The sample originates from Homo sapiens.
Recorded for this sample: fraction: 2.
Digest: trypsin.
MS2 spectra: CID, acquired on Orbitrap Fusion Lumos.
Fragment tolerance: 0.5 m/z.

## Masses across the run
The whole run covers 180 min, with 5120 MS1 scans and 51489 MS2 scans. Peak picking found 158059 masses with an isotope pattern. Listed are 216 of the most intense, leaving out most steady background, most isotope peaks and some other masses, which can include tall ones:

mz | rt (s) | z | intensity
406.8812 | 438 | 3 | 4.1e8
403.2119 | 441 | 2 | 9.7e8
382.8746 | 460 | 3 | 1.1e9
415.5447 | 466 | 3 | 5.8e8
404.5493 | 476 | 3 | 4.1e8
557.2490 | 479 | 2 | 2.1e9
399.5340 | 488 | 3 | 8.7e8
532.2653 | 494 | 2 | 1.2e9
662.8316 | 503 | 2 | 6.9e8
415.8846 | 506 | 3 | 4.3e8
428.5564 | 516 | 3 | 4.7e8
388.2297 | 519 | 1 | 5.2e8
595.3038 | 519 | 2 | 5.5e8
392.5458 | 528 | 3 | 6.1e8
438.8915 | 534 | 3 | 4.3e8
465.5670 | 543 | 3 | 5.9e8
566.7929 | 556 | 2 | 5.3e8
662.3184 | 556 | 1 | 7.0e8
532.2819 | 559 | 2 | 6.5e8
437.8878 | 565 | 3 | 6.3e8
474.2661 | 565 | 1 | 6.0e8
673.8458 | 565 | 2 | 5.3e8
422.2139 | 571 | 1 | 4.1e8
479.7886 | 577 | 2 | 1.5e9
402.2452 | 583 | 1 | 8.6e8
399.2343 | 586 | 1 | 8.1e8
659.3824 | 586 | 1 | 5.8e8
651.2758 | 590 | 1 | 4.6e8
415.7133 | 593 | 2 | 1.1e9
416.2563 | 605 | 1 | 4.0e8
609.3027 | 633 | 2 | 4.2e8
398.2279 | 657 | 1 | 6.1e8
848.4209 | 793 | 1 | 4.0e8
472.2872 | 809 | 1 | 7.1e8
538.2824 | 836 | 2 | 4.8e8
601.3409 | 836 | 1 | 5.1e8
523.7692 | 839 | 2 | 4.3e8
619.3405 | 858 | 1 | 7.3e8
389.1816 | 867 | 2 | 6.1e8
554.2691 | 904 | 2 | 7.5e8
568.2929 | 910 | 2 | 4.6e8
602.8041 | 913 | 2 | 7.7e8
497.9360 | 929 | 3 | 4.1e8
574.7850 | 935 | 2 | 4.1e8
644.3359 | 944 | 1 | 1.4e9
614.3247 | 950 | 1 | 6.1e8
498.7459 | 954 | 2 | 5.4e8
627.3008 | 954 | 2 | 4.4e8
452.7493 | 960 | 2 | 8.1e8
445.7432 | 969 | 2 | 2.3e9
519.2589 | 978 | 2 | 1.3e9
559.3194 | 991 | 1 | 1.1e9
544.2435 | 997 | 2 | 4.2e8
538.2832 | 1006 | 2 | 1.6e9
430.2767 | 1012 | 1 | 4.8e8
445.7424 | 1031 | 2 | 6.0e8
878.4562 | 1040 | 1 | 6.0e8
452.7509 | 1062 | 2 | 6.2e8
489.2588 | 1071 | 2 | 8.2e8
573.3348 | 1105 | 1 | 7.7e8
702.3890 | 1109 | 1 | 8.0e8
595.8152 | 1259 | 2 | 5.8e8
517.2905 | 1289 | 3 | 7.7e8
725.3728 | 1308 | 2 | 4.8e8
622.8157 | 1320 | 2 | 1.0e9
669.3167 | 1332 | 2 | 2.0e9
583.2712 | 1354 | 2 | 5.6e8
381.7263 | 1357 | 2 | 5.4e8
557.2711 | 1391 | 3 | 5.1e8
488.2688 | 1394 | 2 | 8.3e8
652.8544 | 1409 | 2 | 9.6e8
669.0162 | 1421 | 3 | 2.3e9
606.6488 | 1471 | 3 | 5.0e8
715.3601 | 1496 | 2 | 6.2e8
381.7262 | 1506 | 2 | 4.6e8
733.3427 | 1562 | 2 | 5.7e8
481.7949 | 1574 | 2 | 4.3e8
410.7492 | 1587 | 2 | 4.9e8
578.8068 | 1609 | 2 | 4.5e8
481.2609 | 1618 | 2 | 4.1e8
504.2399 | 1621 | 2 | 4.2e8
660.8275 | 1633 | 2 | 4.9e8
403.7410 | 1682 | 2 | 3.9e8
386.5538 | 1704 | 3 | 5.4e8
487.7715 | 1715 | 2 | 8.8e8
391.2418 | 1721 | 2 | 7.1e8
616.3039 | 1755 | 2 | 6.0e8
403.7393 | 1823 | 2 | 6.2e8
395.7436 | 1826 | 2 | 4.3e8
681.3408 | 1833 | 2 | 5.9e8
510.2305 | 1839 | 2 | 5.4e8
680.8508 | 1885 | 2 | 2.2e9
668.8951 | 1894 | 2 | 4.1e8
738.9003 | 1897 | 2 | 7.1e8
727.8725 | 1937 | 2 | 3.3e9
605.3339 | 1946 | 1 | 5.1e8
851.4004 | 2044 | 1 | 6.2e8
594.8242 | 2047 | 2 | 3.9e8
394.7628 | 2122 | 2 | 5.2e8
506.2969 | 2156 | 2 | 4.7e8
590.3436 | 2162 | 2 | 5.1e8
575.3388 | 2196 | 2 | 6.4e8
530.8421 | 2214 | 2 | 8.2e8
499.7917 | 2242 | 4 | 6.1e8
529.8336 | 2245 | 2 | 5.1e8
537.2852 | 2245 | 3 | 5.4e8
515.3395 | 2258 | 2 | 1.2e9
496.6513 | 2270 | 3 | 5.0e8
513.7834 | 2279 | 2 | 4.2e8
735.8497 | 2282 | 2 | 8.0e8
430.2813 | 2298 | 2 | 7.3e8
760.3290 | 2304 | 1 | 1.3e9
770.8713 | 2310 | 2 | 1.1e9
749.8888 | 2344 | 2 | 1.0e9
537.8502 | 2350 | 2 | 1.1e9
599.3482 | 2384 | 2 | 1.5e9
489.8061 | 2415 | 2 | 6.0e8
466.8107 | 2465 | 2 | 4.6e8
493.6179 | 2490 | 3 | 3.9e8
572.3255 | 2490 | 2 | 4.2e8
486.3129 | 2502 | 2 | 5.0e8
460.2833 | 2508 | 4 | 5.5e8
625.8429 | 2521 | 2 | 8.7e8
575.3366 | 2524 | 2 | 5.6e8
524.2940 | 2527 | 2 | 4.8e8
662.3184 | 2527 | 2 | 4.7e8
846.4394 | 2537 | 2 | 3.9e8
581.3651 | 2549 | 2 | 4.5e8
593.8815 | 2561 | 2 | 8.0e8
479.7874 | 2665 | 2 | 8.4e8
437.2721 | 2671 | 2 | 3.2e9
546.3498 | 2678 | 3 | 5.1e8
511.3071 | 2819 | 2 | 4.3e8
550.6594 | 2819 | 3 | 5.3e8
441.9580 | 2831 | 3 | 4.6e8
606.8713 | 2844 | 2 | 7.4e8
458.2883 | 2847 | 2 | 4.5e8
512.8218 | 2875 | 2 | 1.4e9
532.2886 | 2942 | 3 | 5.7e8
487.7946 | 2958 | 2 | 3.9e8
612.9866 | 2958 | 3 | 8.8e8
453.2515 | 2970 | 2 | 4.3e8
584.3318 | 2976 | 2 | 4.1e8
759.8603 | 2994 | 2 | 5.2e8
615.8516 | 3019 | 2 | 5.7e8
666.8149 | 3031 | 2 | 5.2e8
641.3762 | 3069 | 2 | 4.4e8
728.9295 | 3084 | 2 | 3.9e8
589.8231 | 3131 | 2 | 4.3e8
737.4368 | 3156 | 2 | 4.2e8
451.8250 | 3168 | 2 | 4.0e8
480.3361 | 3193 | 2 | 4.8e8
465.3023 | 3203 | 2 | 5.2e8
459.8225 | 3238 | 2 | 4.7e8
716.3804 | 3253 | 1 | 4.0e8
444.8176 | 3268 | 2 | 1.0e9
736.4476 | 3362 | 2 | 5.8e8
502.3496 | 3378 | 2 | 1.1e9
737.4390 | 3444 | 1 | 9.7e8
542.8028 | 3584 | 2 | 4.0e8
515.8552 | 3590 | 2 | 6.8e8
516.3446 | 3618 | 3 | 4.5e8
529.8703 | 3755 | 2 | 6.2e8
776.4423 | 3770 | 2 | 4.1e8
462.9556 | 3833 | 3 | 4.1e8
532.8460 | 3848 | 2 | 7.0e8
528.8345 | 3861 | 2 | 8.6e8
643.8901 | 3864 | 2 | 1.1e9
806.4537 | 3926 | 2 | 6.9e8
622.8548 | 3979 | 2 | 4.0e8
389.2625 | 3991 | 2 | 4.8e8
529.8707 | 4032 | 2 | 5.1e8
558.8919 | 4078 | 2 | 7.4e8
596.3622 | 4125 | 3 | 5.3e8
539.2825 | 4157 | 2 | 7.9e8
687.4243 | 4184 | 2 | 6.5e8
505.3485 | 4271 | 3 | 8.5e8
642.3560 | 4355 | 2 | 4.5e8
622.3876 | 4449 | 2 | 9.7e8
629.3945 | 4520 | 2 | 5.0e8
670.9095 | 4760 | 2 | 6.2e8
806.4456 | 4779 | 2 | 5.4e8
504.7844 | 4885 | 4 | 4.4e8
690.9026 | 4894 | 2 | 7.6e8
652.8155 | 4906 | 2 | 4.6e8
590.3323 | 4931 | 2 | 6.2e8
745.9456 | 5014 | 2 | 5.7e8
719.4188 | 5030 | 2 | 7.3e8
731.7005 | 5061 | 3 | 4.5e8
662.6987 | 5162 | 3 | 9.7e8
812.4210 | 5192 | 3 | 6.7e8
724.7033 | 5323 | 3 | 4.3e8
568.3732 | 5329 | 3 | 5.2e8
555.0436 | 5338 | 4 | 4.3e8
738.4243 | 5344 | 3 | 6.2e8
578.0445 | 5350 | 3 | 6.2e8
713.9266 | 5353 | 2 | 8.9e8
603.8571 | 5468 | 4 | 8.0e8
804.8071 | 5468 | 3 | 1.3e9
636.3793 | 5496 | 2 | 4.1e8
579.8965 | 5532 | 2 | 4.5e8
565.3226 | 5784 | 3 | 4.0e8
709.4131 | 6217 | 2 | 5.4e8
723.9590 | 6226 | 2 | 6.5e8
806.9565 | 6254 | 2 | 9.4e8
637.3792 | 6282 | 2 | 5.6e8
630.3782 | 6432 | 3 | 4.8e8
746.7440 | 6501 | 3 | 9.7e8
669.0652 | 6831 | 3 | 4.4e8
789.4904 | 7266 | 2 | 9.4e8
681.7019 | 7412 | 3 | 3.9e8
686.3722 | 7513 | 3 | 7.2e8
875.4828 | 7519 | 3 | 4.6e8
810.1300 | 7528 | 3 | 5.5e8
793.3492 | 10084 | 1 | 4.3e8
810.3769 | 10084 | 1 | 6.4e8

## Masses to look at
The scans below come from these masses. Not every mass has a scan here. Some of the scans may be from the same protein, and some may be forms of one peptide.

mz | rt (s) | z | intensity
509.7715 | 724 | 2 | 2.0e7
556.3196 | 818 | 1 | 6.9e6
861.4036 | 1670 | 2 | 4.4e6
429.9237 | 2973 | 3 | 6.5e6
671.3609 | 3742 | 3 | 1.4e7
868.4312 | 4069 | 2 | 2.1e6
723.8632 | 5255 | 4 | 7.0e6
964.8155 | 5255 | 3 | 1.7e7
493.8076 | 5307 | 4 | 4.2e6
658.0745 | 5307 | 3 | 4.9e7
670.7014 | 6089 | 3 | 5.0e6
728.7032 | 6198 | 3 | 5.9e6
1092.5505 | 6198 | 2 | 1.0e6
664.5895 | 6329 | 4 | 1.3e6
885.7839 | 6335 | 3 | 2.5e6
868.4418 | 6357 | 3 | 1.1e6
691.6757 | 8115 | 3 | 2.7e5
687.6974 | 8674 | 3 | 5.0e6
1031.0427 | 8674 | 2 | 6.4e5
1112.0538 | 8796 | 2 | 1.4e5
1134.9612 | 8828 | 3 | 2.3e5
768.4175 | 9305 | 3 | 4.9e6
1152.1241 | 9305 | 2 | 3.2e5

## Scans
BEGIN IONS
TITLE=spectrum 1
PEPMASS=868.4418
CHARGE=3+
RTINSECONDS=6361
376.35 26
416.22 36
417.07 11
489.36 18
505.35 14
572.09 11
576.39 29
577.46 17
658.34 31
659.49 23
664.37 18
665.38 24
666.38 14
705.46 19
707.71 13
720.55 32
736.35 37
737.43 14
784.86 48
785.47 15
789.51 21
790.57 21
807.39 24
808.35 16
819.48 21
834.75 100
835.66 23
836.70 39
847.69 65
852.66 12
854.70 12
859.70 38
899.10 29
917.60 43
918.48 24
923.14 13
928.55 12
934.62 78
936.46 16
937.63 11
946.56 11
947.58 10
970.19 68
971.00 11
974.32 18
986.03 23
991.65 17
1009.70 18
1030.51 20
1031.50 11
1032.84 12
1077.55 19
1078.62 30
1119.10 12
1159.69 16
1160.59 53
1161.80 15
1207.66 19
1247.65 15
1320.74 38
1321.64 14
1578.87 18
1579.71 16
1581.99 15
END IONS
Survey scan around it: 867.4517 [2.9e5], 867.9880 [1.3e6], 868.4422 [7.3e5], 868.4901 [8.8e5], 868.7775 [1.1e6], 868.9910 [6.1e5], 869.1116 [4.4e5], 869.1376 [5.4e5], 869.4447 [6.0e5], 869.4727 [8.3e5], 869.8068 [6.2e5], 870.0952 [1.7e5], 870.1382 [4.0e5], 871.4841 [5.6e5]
Fragment annotation:
376.35,y1
505.35,y2
665.38,y3
736.35,y4
807.39,y5
936.46,y6
917.60,y14 2+
720.55,b11 2+
784.86,b12 2+
834.75,b13 2+
899.10,b14 2+
934.62,b15 2+
970.19,b16 2+
789.51,y5-H2O
737.43,y4 isotope
937.63,y6 isotope
Candidate: (+229.16)-ALEEPAEEEVLEVEAAC(+57.02)EK(+229.16)
P(correct): 90%
From: Zinc finger protein 710 (ZNF710, Q8N1W2)

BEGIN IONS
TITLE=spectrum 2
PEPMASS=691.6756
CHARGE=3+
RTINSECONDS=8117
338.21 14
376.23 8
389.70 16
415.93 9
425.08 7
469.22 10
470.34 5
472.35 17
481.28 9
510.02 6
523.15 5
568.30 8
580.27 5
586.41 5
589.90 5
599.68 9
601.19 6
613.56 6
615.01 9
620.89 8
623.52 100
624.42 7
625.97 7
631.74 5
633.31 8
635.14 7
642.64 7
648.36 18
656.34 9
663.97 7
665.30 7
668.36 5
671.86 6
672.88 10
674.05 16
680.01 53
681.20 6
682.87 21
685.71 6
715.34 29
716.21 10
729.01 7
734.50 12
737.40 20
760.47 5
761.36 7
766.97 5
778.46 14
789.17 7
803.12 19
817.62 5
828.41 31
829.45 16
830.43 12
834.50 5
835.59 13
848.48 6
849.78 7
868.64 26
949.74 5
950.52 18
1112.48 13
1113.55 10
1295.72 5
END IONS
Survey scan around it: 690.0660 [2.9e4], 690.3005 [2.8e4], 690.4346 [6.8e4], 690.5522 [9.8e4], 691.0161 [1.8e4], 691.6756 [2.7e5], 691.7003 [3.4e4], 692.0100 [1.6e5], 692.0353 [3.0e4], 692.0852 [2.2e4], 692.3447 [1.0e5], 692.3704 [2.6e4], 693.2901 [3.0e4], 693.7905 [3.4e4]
Fragment annotation:
338.21,y2
469.22,y3
715.34,y5
828.41,y6
1112.48,y9
613.56,y10 2+
633.31,b4
761.36,b5
848.48,b6
481.28,b7 2+
510.02,b8 2+
623.52,b10 2+
680.01,b11 2+
737.40,b12 2+
803.12,b13 2+
868.64,b14 2+
716.21,y5 isotope
829.45,y6 isotope
1113.55,y9 isotope
Candidate: (+229.16)-AC(+57.02)TAQSLGNLLDMMYR
P(correct): 99%
From: Deoxyguanosine kinase, mitochondrial (DGUOK, Q16854)

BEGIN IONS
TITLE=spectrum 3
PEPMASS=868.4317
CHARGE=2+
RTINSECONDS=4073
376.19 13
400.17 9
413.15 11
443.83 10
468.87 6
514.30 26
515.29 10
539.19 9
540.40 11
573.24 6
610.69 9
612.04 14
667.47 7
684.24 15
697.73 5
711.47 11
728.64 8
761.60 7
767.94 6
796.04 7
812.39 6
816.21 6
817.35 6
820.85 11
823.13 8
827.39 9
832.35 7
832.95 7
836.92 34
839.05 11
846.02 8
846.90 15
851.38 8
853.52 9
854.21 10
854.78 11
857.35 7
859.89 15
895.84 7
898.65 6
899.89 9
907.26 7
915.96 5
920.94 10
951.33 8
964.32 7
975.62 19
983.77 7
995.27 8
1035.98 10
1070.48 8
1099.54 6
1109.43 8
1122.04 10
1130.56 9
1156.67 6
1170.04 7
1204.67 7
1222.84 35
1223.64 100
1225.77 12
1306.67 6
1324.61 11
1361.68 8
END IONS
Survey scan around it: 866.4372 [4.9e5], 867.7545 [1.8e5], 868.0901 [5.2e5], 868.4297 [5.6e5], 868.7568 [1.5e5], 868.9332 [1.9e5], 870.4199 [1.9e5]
Fragment annotation:
376.19,y1
539.19,y2
667.47,y3
1222.84,y8
612.04,y8 2+
413.15,b4
514.30,b5
1204.67,y8-H2O
1306.67,y9-NH3
851.38,b8-H2O
515.29,b5 isotope
Candidate: (+42.01)-AGELTPEEEAQYK(+229.16)
P(correct): 55%
Alternatives: something unlisted (confidence 45%)
From: Calmodulin-like protein 5 (CALML5, Q9NZT1), if the peptide is right

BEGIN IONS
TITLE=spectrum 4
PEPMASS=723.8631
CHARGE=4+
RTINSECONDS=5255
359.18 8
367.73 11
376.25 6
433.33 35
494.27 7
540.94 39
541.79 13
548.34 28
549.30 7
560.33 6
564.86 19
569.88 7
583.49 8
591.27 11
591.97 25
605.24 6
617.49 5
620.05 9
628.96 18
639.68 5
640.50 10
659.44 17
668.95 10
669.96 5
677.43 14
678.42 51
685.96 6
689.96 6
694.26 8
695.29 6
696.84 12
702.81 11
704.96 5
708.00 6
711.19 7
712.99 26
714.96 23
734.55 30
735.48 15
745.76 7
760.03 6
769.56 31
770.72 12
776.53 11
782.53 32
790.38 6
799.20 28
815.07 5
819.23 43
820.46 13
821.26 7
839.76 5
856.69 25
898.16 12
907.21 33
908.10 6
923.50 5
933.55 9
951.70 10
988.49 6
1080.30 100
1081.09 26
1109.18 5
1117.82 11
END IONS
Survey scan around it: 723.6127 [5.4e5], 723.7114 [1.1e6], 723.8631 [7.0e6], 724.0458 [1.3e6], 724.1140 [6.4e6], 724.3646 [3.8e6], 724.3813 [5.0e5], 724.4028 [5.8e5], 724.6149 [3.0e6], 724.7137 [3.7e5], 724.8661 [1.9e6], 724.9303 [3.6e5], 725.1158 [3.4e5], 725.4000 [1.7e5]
Fragment annotation:
376.25,y1
433.33,y2
548.34,y3
734.55,y4
367.73,y4 2+
564.86,y7 2+
628.96,y8 2+
678.42,y9 2+
799.20,y12 2+
856.69,y13 2+
907.21,y14 2+
1117.82,y17 2+
560.33,b3
659.44,b4
933.55,b6
540.94,b7 2+
677.43,b10 2+
712.99,b11 2+
769.56,b12 2+
819.23,b13 2+
951.70,b15 2+
1080.30,b17 2+
898.16,y14-H2O 2+
549.30,y3 isotope
735.48,y4 isotope
Candidate: (+229.16)-TQTVC(+57.02)NFTDGALVQHQEWDGK(+229.16)
P(correct): 99%
From: Fatty acid-binding protein 5 (FABP5, Q01469) (or a close relative)

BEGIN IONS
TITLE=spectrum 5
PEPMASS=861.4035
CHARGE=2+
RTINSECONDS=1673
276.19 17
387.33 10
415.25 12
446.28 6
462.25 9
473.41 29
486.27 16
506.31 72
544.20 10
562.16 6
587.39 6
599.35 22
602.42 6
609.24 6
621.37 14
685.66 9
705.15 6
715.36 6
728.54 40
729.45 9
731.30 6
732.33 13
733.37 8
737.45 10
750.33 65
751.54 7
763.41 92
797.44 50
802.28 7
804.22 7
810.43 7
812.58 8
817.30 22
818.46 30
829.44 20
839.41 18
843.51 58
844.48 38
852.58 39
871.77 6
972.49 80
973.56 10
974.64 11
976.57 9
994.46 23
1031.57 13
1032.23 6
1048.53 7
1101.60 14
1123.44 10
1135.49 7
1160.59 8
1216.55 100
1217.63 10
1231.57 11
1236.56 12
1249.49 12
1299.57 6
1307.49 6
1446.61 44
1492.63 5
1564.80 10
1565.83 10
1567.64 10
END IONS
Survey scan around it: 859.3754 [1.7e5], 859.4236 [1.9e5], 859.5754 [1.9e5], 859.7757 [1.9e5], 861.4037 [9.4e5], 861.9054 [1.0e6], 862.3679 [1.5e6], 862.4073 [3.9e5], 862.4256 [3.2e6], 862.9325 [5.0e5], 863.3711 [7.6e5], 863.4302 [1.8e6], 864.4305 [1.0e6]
Fragment annotation:
276.19,y2
506.31,y4
621.37,y5
750.33,y6
994.46,y8
1123.44,y9
562.16,y9 2+
1236.56,y10
1307.49,y11
415.25,b2
486.27,b3
599.35,b4
728.54,b5
972.49,b7
1101.60,b8
1216.55,b9
1446.61,b11
732.33,y6-H2O
839.41,b6-H2O
1299.57,b10-H2O
387.33,a2
829.44,a6
852.58,p-H2O 2+
729.45,b5 isotope
973.56,b7 isotope
1217.63,b9 isotope
Candidate: (+229.16)-GQALEEDEDTETR
P(correct): 99%
From: ALS2 C-terminal-like protein (ALS2CL, Q60I27)

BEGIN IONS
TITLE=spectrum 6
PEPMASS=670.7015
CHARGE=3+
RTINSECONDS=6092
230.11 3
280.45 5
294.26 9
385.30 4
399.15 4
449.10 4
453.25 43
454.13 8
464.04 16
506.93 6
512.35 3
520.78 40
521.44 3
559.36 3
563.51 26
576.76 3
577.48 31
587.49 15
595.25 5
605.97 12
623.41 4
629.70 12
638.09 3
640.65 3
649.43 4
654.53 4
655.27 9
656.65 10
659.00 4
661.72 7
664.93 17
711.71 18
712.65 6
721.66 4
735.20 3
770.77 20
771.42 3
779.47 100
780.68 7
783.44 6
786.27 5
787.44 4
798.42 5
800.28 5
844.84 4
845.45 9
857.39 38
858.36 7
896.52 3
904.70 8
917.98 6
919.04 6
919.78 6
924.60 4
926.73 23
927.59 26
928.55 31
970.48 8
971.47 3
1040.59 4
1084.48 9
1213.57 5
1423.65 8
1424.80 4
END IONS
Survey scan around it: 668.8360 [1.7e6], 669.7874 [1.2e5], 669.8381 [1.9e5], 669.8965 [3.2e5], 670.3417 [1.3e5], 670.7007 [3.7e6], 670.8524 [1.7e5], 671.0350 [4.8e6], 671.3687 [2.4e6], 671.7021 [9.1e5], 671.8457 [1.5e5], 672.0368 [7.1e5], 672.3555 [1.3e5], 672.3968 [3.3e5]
Fragment annotation:
453.25,y3
800.28,y6
857.39,y7
970.48,y8
1084.48,y9
1213.57,y10
1423.65,y12
587.49,b1
294.26,b1 2+
926.73,b4
464.04,b4 2+
1040.59,b5
520.78,b5 2+
577.48,b6 2+
605.97,b7 2+
779.47,b10 2+
845.45,b11 2+
559.36,a1
656.65,a2
655.27,y11-NH3 2+ or y11-H2O 2+
770.77,b10-H2O 2+ or b10-NH3 2+
664.93,p-H2O 3+
454.13,y3 isotope
858.36,y7 isotope
971.47,y8 isotope
1424.80,y12 isotope
Candidate: (+229.16)-K(+229.16)PLENLGMTDMFR
P(correct): 99%
From: Plasminogen activator inhibitor 1 (SERPINE1, P05121)

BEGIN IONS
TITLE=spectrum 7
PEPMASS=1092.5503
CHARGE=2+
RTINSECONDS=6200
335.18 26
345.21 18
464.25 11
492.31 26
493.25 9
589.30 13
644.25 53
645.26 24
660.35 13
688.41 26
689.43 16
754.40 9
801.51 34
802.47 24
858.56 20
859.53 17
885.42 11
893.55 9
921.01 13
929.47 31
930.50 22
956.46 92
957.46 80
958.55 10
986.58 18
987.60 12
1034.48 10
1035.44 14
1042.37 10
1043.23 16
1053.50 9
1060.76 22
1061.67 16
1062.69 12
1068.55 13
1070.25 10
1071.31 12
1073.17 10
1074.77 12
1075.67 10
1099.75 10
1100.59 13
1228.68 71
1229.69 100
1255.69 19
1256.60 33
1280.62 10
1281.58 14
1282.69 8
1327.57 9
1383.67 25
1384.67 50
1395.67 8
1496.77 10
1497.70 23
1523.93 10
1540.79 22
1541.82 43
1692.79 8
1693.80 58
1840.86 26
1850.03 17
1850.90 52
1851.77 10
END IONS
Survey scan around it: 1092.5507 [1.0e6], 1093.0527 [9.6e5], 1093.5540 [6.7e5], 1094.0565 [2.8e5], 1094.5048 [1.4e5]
Fragment annotation:
335.18,y2
644.25,y5
956.46,y8
1255.69,y11
1383.67,y13
1496.77,y14
1692.79,y16
345.21,b1
492.31,b2
589.30,b3
688.41,b4
801.51,b5
858.56,b6
929.47,b7
986.58,b8
1099.75,b9
1228.68,b10
1540.79,b13
1850.03,b16
754.40,y6-H2O
1068.55,y9-NH3
464.25,a2
660.35,a4
493.25,b2 isotope
645.26,y5 isotope
930.50,b7 isotope
987.60,b8 isotope
Candidate: (+229.16)-DFPVLGAGLEPSQPPDC(+57.02)R
P(correct): 99%
From: ALS2 C-terminal-like protein (ALS2CL, Q60I27)

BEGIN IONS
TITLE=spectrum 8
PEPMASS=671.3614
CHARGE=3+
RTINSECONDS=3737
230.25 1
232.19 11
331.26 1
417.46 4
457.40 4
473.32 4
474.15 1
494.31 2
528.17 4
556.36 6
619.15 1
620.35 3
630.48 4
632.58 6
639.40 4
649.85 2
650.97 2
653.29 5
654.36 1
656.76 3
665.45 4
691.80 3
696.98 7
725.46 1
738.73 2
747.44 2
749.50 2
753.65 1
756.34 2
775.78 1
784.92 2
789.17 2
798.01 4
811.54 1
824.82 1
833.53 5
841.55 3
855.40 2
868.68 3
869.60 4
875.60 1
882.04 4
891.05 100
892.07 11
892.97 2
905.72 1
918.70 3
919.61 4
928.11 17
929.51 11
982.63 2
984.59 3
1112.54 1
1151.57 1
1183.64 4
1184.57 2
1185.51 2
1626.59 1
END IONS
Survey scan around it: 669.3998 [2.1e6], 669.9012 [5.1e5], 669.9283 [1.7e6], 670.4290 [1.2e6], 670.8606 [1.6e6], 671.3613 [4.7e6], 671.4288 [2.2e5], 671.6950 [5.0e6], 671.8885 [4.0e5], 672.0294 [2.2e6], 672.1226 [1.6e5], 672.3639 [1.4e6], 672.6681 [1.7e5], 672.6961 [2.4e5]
Fragment annotation:
232.19,y2
620.35,y6
749.50,y7
691.80,y10 2+
756.34,y11 2+
784.92,y12 2+
841.55,y13 2+
331.26,b1
630.48,b4
494.31,b5 2+
632.58,b7 2+
696.98,b8 2+
798.01,b10 2+
833.53,b11 2+
891.05,b12 2+
919.61,b13 2+
789.17,b10-H2O 2+
882.04,b12-H2O 2+
473.32,a3
665.45,p-H2O 3+
Candidate: (+229.16)-TLGEK(+229.16)FEETTADGR
P(correct): 99%
From: Fatty acid-binding protein 5 (FABP5, Q01469)

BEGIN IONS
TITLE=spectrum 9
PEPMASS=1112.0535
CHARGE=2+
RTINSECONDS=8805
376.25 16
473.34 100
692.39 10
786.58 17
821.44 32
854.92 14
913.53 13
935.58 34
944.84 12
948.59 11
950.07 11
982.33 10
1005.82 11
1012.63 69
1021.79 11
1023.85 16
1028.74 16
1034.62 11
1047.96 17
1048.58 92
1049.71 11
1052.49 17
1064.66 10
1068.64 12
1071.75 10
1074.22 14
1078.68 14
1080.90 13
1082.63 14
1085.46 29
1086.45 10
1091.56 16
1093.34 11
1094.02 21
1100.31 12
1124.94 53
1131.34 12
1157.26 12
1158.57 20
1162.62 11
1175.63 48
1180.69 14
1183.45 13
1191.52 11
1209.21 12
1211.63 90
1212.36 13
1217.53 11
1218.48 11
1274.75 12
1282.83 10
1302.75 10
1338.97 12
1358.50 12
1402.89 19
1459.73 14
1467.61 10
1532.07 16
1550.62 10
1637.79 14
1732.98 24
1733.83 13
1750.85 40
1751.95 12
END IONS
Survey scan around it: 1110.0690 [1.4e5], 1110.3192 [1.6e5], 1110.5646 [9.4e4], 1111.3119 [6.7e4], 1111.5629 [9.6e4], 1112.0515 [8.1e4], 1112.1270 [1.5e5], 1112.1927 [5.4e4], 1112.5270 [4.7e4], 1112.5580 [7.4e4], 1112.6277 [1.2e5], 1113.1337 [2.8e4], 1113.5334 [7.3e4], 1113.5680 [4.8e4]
Fragment annotation: none
Candidate: unassigned

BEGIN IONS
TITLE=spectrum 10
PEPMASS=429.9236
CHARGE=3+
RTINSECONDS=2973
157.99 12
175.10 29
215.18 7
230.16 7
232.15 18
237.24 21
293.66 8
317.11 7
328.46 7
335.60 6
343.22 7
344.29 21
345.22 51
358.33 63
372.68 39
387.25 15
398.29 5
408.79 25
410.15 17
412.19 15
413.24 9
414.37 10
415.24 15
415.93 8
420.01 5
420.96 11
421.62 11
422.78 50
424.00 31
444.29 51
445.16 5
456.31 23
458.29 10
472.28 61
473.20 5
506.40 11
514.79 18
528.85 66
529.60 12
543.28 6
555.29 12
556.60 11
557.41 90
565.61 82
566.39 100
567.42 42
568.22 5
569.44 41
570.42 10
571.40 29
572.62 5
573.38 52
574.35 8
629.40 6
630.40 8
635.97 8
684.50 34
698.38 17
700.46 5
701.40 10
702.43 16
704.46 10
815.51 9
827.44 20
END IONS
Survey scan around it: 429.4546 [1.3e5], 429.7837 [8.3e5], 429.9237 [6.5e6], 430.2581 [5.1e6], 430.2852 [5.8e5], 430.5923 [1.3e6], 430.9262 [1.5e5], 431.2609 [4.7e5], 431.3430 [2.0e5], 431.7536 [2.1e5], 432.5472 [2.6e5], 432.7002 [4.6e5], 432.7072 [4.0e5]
Fragment annotation:
175.10,y1
232.15,y2
345.22,y3
444.29,y4
573.38,y5
702.43,y6
815.51,y7
317.11,b1
237.24,b2 2+
293.66,b3 2+
358.33,b4 2+
422.78,b5 2+
472.28,b6 2+
528.85,b7 2+
557.41,b8 2+
215.18,y2-NH3
555.29,y5-H2O
456.31,b2-NH3
445.16,y4 isotope
574.35,y5 isotope
Candidate: (+229.16)-SRLEEVLGR
P(correct): 99%
From: Myomegalin (PDE4DIP, Q5VU43)

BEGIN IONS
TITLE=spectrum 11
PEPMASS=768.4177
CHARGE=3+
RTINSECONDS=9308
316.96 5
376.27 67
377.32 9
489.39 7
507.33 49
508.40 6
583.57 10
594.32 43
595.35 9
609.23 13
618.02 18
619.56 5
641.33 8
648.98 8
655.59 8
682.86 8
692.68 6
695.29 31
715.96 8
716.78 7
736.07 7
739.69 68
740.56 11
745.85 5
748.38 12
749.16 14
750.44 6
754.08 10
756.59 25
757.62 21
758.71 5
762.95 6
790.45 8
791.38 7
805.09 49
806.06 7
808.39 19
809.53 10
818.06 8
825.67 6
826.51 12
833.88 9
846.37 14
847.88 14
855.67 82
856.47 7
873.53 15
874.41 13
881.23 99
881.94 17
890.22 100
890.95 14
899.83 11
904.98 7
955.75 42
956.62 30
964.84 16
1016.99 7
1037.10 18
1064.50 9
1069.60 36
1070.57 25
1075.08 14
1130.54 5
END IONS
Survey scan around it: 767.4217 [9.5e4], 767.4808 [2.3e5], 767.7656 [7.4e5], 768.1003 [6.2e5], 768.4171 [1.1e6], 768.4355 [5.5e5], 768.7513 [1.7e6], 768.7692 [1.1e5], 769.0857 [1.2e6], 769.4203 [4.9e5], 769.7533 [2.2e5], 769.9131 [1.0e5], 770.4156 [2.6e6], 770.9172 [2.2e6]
Fragment annotation:
376.27,y1
507.33,y2
594.32,y3
695.29,y4
808.39,y5
618.02,y9 2+
715.96,y11 2+
873.53,b5
1069.60,b7
748.38,b11 2+
805.09,b12 2+
855.67,b13 2+
964.84,b15 2+
489.39,y2-H2O
790.45,y5-H2O
682.86,b10-H2O 2+
890.22,b14-H2O 2+
955.75,b15-H2O 2+ or y15 2+
377.32,y1 isotope
508.40,y2 isotope
595.35,y3 isotope
809.53,y5 isotope
1070.57,b7 isotope
Candidate: (+229.16)-YGEFFPVPESILTSMK(+229.16)
P(correct): 99%
From: Tryptophan--tRNA ligase, mitochondrial (WARS2, Q9UGM6)

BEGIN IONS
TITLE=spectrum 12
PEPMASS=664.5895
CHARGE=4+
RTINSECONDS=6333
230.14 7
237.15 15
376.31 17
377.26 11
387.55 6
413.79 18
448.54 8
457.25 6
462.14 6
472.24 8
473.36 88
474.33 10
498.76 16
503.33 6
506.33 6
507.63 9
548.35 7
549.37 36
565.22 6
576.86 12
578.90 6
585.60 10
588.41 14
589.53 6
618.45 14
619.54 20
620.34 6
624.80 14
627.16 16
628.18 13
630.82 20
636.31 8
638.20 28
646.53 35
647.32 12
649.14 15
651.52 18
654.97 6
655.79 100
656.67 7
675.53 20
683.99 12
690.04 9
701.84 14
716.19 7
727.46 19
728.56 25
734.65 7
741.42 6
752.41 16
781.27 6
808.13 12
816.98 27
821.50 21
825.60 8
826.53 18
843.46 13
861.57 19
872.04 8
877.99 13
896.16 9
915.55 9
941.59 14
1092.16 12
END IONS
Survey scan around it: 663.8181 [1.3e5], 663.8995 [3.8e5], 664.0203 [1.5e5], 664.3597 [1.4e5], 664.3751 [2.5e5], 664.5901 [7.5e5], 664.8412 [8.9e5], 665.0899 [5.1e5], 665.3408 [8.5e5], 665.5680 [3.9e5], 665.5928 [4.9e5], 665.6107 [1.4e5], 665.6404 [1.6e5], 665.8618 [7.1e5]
Fragment annotation:
376.31,y1
473.36,y2
588.41,y3
503.33,y7 2+
576.86,y8 2+
683.99,y10 2+
741.42,y11 2+
821.50,y12 2+
872.04,y13 2+
915.55,y14 2+
727.46,b5
826.53,b6
457.25,b7 2+
701.84,b11 2+
752.41,b12 2+
861.57,b14 2+
941.59,b15 2+
1092.16,b18 2+
636.31,b10-H2O 2+
816.98,b13-H2O 2+
675.53,y4 or y10-NH3 2+
474.33,y2 isotope
589.53,y3 isotope
Candidate: (+229.16)-TPAEVVSTC(+57.02)DITFAC(+57.02)VSDPK(+229.16)
P(correct): 99%
From: Cytokine-like nuclear factor N-PAC (GLYR1, Q49A26)

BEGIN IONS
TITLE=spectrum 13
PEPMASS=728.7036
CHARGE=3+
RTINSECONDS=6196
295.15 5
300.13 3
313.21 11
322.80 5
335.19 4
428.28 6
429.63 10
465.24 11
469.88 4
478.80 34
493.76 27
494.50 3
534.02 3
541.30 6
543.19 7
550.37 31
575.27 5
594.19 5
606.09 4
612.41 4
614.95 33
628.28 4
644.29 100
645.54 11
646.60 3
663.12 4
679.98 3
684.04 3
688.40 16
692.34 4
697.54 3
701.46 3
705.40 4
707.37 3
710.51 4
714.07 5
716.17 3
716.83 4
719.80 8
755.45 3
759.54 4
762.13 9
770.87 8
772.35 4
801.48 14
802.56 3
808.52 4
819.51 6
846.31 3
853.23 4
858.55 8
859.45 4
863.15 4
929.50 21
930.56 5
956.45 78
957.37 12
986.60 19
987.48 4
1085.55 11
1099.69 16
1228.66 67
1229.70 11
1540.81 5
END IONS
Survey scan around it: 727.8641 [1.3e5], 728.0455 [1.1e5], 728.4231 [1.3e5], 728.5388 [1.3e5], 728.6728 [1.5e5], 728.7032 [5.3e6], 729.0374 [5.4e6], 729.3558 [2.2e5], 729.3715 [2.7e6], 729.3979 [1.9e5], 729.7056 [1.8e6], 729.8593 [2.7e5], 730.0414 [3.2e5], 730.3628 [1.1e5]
Same neutral mass as scan 7, in a different charge state and at about the same time. Recurring here: scan 7's b7, b8, b9, b10, b13, y2, y5 and y8.
Fragment annotation:
335.19,y2
644.29,y5
322.80,y5 2+
772.35,y6
956.45,y8
478.80,y8 2+
1085.55,y9
543.19,y9 2+
628.28,y11 2+
692.34,y13 2+
688.40,b4
801.48,b5
858.55,b6
929.50,b7
465.24,b7 2+
986.60,b8
493.76,b8 2+
1099.69,b9
550.37,b9 2+
1228.66,b10
614.95,b10 2+
1540.81,b13
770.87,b13 2+
819.51,b14 2+
541.30,b9-H2O 2+
762.13,b13-H2O 2+
802.56,b5 isotope
930.56,b7 isotope
957.37,y8 isotope
987.48,b8 isotope
1229.70,b10 isotope
Candidate: (+229.16)-DFPVLGAGLEPSQPPDC(+57.02)R
P(correct): 99%
From: ALS2 C-terminal-like protein (ALS2CL, Q60I27)

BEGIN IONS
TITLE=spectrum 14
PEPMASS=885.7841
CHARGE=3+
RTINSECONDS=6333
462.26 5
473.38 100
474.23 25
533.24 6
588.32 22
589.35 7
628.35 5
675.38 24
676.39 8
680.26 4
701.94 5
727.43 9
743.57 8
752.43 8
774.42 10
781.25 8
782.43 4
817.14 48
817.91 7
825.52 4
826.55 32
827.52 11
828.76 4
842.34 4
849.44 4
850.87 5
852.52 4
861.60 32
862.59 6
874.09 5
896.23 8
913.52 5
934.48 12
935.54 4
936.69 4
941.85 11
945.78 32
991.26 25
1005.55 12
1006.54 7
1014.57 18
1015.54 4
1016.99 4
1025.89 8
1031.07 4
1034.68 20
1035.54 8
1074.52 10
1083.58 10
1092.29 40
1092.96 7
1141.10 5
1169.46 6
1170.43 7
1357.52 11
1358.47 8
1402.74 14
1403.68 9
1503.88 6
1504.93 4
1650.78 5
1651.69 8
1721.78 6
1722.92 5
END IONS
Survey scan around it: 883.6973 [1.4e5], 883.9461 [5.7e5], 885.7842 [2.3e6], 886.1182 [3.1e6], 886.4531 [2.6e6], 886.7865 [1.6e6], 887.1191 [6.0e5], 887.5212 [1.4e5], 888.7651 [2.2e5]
The same neutral mass as scan 12, at another charge and at about the same time. Shared peaks include that scan's b6, b11 2+, b12 2+, b14 2+, b15 2+, b18 2+, y2 and y3.
Fragment annotation:
473.38,y2
588.32,y3
675.38,y4
774.42,y5
934.48,y6
1005.55,y7
628.35,b4
727.43,b5
826.55,b6
913.52,b7
1402.74,b11
701.94,b11 2+
1503.88,b12
752.43,b12 2+
1650.78,b13
1721.78,b14
861.60,b14 2+
941.85,b15 2+
991.26,b16 2+
1034.68,b17 2+
1092.29,b18 2+
743.57,b12-H2O 2+
817.14,b13-H2O 2+
852.52,b14-H2O 2+
1014.57,b8 or y16 2+
474.23,y2 isotope
589.35,y3 isotope
676.39,y4 isotope
827.52,b6 isotope
935.54,y6 isotope
1006.54,y7 isotope
1403.68,b11 isotope
1504.93,b12 isotope
1722.92,b14 isotope
Candidate: (+229.16)-TPAEVVSTC(+57.02)DITFAC(+57.02)VSDPK(+229.16)
P(correct): 99%
From: Cytokine-like nuclear factor N-PAC (GLYR1, Q49A26)

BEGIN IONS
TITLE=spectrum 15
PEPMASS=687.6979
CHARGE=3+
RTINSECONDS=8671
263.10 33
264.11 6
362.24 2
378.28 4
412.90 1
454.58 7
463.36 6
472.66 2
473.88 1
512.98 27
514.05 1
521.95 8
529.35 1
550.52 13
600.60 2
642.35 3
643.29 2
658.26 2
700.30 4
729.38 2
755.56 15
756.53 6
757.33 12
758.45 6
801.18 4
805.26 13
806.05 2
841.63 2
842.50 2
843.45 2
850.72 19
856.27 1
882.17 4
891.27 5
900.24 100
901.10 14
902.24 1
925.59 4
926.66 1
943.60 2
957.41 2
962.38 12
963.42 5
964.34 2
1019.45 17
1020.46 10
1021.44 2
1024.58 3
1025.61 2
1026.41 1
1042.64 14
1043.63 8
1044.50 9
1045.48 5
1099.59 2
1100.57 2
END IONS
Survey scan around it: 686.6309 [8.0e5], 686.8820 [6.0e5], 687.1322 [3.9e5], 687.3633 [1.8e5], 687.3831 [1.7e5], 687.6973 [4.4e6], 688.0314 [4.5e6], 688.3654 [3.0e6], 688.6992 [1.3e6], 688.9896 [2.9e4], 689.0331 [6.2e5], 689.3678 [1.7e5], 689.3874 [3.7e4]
Fragment annotation:
263.10,y2
362.24,y3
962.38,y8
1019.45,y9
529.35,b3
642.35,b4
755.56,b5
842.50,b6
943.60,b7
1042.64,b8
521.95,b8 2+
1099.59,b9
550.52,b9 2+
850.72,b14 2+
900.24,b15 2+
1100.57,y10-H2O
925.59,b7-H2O
1024.58,b8-H2O
512.98,b8-H2O 2+
643.29,b4 isotope
756.53,b5 isotope
926.66,b7-H2O isotope
963.42,y8 isotope
1020.46,y9 isotope
1025.61,b8-H2O isotope
1043.63,b8 isotope
Candidate: (+229.16)-AEVLISTVGPEDC(+57.02)VVPF
P(correct): 99%
From: Methionine--tRNA ligase, cytoplasmic (MARS1, P56192)

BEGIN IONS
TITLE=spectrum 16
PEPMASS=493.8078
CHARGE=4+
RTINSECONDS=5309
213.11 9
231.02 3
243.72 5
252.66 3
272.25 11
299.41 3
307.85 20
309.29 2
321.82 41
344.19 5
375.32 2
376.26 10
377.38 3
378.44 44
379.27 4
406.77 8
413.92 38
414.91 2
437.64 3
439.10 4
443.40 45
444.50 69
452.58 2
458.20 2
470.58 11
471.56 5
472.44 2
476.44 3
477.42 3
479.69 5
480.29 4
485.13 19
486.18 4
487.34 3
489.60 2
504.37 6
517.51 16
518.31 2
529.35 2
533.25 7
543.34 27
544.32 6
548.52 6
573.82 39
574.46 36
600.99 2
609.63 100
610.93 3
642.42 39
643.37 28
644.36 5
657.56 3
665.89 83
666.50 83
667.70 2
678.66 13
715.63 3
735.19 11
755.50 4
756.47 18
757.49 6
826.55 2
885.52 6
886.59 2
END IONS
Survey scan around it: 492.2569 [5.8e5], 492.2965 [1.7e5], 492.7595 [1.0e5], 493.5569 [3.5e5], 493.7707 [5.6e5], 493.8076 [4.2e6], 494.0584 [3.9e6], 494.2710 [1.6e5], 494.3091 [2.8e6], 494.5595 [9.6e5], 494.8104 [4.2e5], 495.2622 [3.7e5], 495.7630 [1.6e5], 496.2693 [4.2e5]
Fragment annotation:
376.26,y1
504.37,y2
517.51,y6 2+
573.82,y7 2+
609.63,y8 2+
665.89,y9 2+
444.50,y9 3+
715.63,y10 2+
543.34,b3
272.25,b3 2+
642.42,b4
321.82,b4 2+
755.50,b5
378.44,b5 2+
826.55,b6
413.92,b6 2+
470.58,b7 2+
548.52,b8 2+
678.66,b10 2+
735.19,b11 2+
377.38,y1 isotope
544.32,b3 isotope
Candidate: (+229.16)-QQGVLALRPYLQK(+229.16)
P(correct): 99%
From: Methionine--tRNA ligase, cytoplasmic (MARS1, P56192)

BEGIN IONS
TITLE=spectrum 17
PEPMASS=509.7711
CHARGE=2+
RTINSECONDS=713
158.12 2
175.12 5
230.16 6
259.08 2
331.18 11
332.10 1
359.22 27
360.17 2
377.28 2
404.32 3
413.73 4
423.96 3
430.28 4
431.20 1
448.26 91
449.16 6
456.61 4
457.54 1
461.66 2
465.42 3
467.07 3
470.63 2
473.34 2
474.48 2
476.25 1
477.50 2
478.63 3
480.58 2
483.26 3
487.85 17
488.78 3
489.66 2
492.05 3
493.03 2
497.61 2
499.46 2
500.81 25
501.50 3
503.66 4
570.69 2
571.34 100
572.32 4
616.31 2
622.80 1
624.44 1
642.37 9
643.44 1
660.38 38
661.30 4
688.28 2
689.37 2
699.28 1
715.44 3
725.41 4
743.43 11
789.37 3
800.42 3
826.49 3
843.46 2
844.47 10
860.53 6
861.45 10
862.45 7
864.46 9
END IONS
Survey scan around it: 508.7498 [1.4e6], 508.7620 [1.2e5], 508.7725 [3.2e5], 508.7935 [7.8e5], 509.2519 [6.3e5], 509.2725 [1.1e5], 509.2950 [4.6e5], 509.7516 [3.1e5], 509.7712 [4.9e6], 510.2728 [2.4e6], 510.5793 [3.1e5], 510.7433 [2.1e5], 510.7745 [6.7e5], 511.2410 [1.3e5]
Fragment annotation:
175.12,y1
377.28,y3
448.26,y4
660.38,y6
359.22,b1
571.34,b3
642.37,b4
743.43,b5
844.47,b6
430.28,y4-H2O
725.41,b5-H2O
826.49,b6-H2O
715.44,a5
500.81,p-H2O 2+
431.20,y4-H2O isotope
449.16,y4 isotope
572.32,b3 isotope
661.30,y6 isotope
Candidate: (+229.16)-EPDATTR
P(correct): 99%
From: CCA tRNA nucleotidyltransferase 1, mitochondrial (TRNT1, Q96Q11)

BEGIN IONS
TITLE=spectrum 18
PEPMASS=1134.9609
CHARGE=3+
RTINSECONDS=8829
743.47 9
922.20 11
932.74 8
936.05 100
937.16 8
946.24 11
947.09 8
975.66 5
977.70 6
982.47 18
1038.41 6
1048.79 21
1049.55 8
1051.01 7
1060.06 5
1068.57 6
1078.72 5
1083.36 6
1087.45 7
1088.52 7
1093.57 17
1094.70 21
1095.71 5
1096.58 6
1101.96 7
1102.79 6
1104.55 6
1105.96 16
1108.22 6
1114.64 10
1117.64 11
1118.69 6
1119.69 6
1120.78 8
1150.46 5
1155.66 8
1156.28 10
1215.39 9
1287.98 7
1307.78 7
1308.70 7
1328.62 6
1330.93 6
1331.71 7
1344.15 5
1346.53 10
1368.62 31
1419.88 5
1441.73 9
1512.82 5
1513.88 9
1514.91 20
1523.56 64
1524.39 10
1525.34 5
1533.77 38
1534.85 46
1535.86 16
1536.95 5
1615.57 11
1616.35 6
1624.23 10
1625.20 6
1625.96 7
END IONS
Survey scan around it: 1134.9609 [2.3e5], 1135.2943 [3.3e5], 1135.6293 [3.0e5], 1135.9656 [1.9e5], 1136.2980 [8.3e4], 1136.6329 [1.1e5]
Fragment annotation:
1093.57,y9
1307.78,y11
1533.77,y13
946.24,y14 2+
1094.70,y17 2+
1215.39,y19 2+
1330.93,y22 2+
743.47,b5
1087.45,b9
1328.62,b11
1441.73,b12
1512.82,b13
1048.79,b16 2+
1155.66,b18 2+
1513.88,y26-H2O 2+
1308.70,y11 isotope
Candidate: (+229.16)-EPTGESSGLQLLAK(+229.16)PELTPLGIFYNNR
P(correct): 90%
From: Cell surface hyaluronidase CEMIP2 (CEMIP2, Q9UHN6)

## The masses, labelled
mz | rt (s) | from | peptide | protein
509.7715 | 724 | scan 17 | (+229.16)-EPDATTR | TRNT1
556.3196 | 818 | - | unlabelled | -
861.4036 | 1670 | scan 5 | (+229.16)-GQALEEDEDTETR | ALS2CL
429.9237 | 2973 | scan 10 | (+229.16)-SRLEEVLGR | PDE4DIP
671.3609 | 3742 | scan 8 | (+229.16)-TLGEK(+229.16)FEETTADGR | FABP5
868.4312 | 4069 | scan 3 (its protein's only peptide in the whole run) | (+42.01)-AGELTPEEEAQYK(+229.16) (uncertain) | CALML5, if the peptide is right (rests on one peptide)
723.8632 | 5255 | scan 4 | (+229.16)-TQTVC(+57.02)NFTDGALVQHQEWDGK(+229.16) | FABP5 (or a close relative)
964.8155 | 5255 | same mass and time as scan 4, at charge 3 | (+229.16)-TQTVC(+57.02)NFTDGALVQHQEWDGK(+229.16) | FABP5 (or a close relative)
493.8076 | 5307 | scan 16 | (+229.16)-QQGVLALRPYLQK(+229.16) | MARS1
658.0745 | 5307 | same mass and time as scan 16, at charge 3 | (+229.16)-QQGVLALRPYLQK(+229.16) | MARS1
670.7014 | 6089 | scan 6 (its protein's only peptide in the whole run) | (+229.16)-K(+229.16)PLENLGMTDMFR | SERPINE1 (rests on one peptide)
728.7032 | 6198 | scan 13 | (+229.16)-DFPVLGAGLEPSQPPDC(+57.02)R | ALS2CL
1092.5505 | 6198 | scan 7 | (+229.16)-DFPVLGAGLEPSQPPDC(+57.02)R | ALS2CL
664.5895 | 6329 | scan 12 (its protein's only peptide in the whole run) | (+229.16)-TPAEVVSTC(+57.02)DITFAC(+57.02)VSDPK(+229.16) | GLYR1 (rests on one peptide)
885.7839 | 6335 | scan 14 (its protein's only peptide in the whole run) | (+229.16)-TPAEVVSTC(+57.02)DITFAC(+57.02)VSDPK(+229.16) | GLYR1 (rests on one peptide)
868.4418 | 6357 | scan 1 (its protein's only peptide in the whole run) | (+229.16)-ALEEPAEEEVLEVEAAC(+57.02)EK(+229.16) | ZNF710 (rests on one peptide)
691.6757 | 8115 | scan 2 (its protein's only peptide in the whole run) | (+229.16)-AC(+57.02)TAQSLGNLLDMMYR | DGUOK (rests on one peptide)
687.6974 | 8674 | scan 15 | (+229.16)-AEVLISTVGPEDC(+57.02)VVPF | MARS1
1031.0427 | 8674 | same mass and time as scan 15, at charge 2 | (+229.16)-AEVLISTVGPEDC(+57.02)VVPF | MARS1
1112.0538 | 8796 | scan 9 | unlabelled | -
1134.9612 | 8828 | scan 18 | (+229.16)-EPTGESSGLQLLAK(+229.16)PELTPLGIFYNNR | CEMIP2
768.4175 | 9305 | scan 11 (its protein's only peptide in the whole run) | (+229.16)-YGEFFPVPESILTSMK(+229.16) | WARS2 (rests on one peptide)
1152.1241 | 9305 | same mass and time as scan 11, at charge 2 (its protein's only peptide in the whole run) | (+229.16)-YGEFFPVPESILTSMK(+229.16) | WARS2 (rests on one peptide)

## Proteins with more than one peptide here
- Scans 4 and 8: 2 peptides of Fatty acid-binding protein 5 (FABP5, Q01469). These scans cover residues 68-81 and 83-103 of its 135 residues. 1 of the peptides could also come from a close relative.
- Scans 5, 7 and 13: 2 peptides of ALS2 C-terminal-like protein (ALS2CL, Q60I27). These scans cover residues 324-341 and 740-752 of its 953 residues.
- Scans 15 and 16: 2 peptides of Methionine--tRNA ligase, cytoplasmic (MARS1, P56192). These scans cover residues 26-42 and 192-204 of its 900 residues.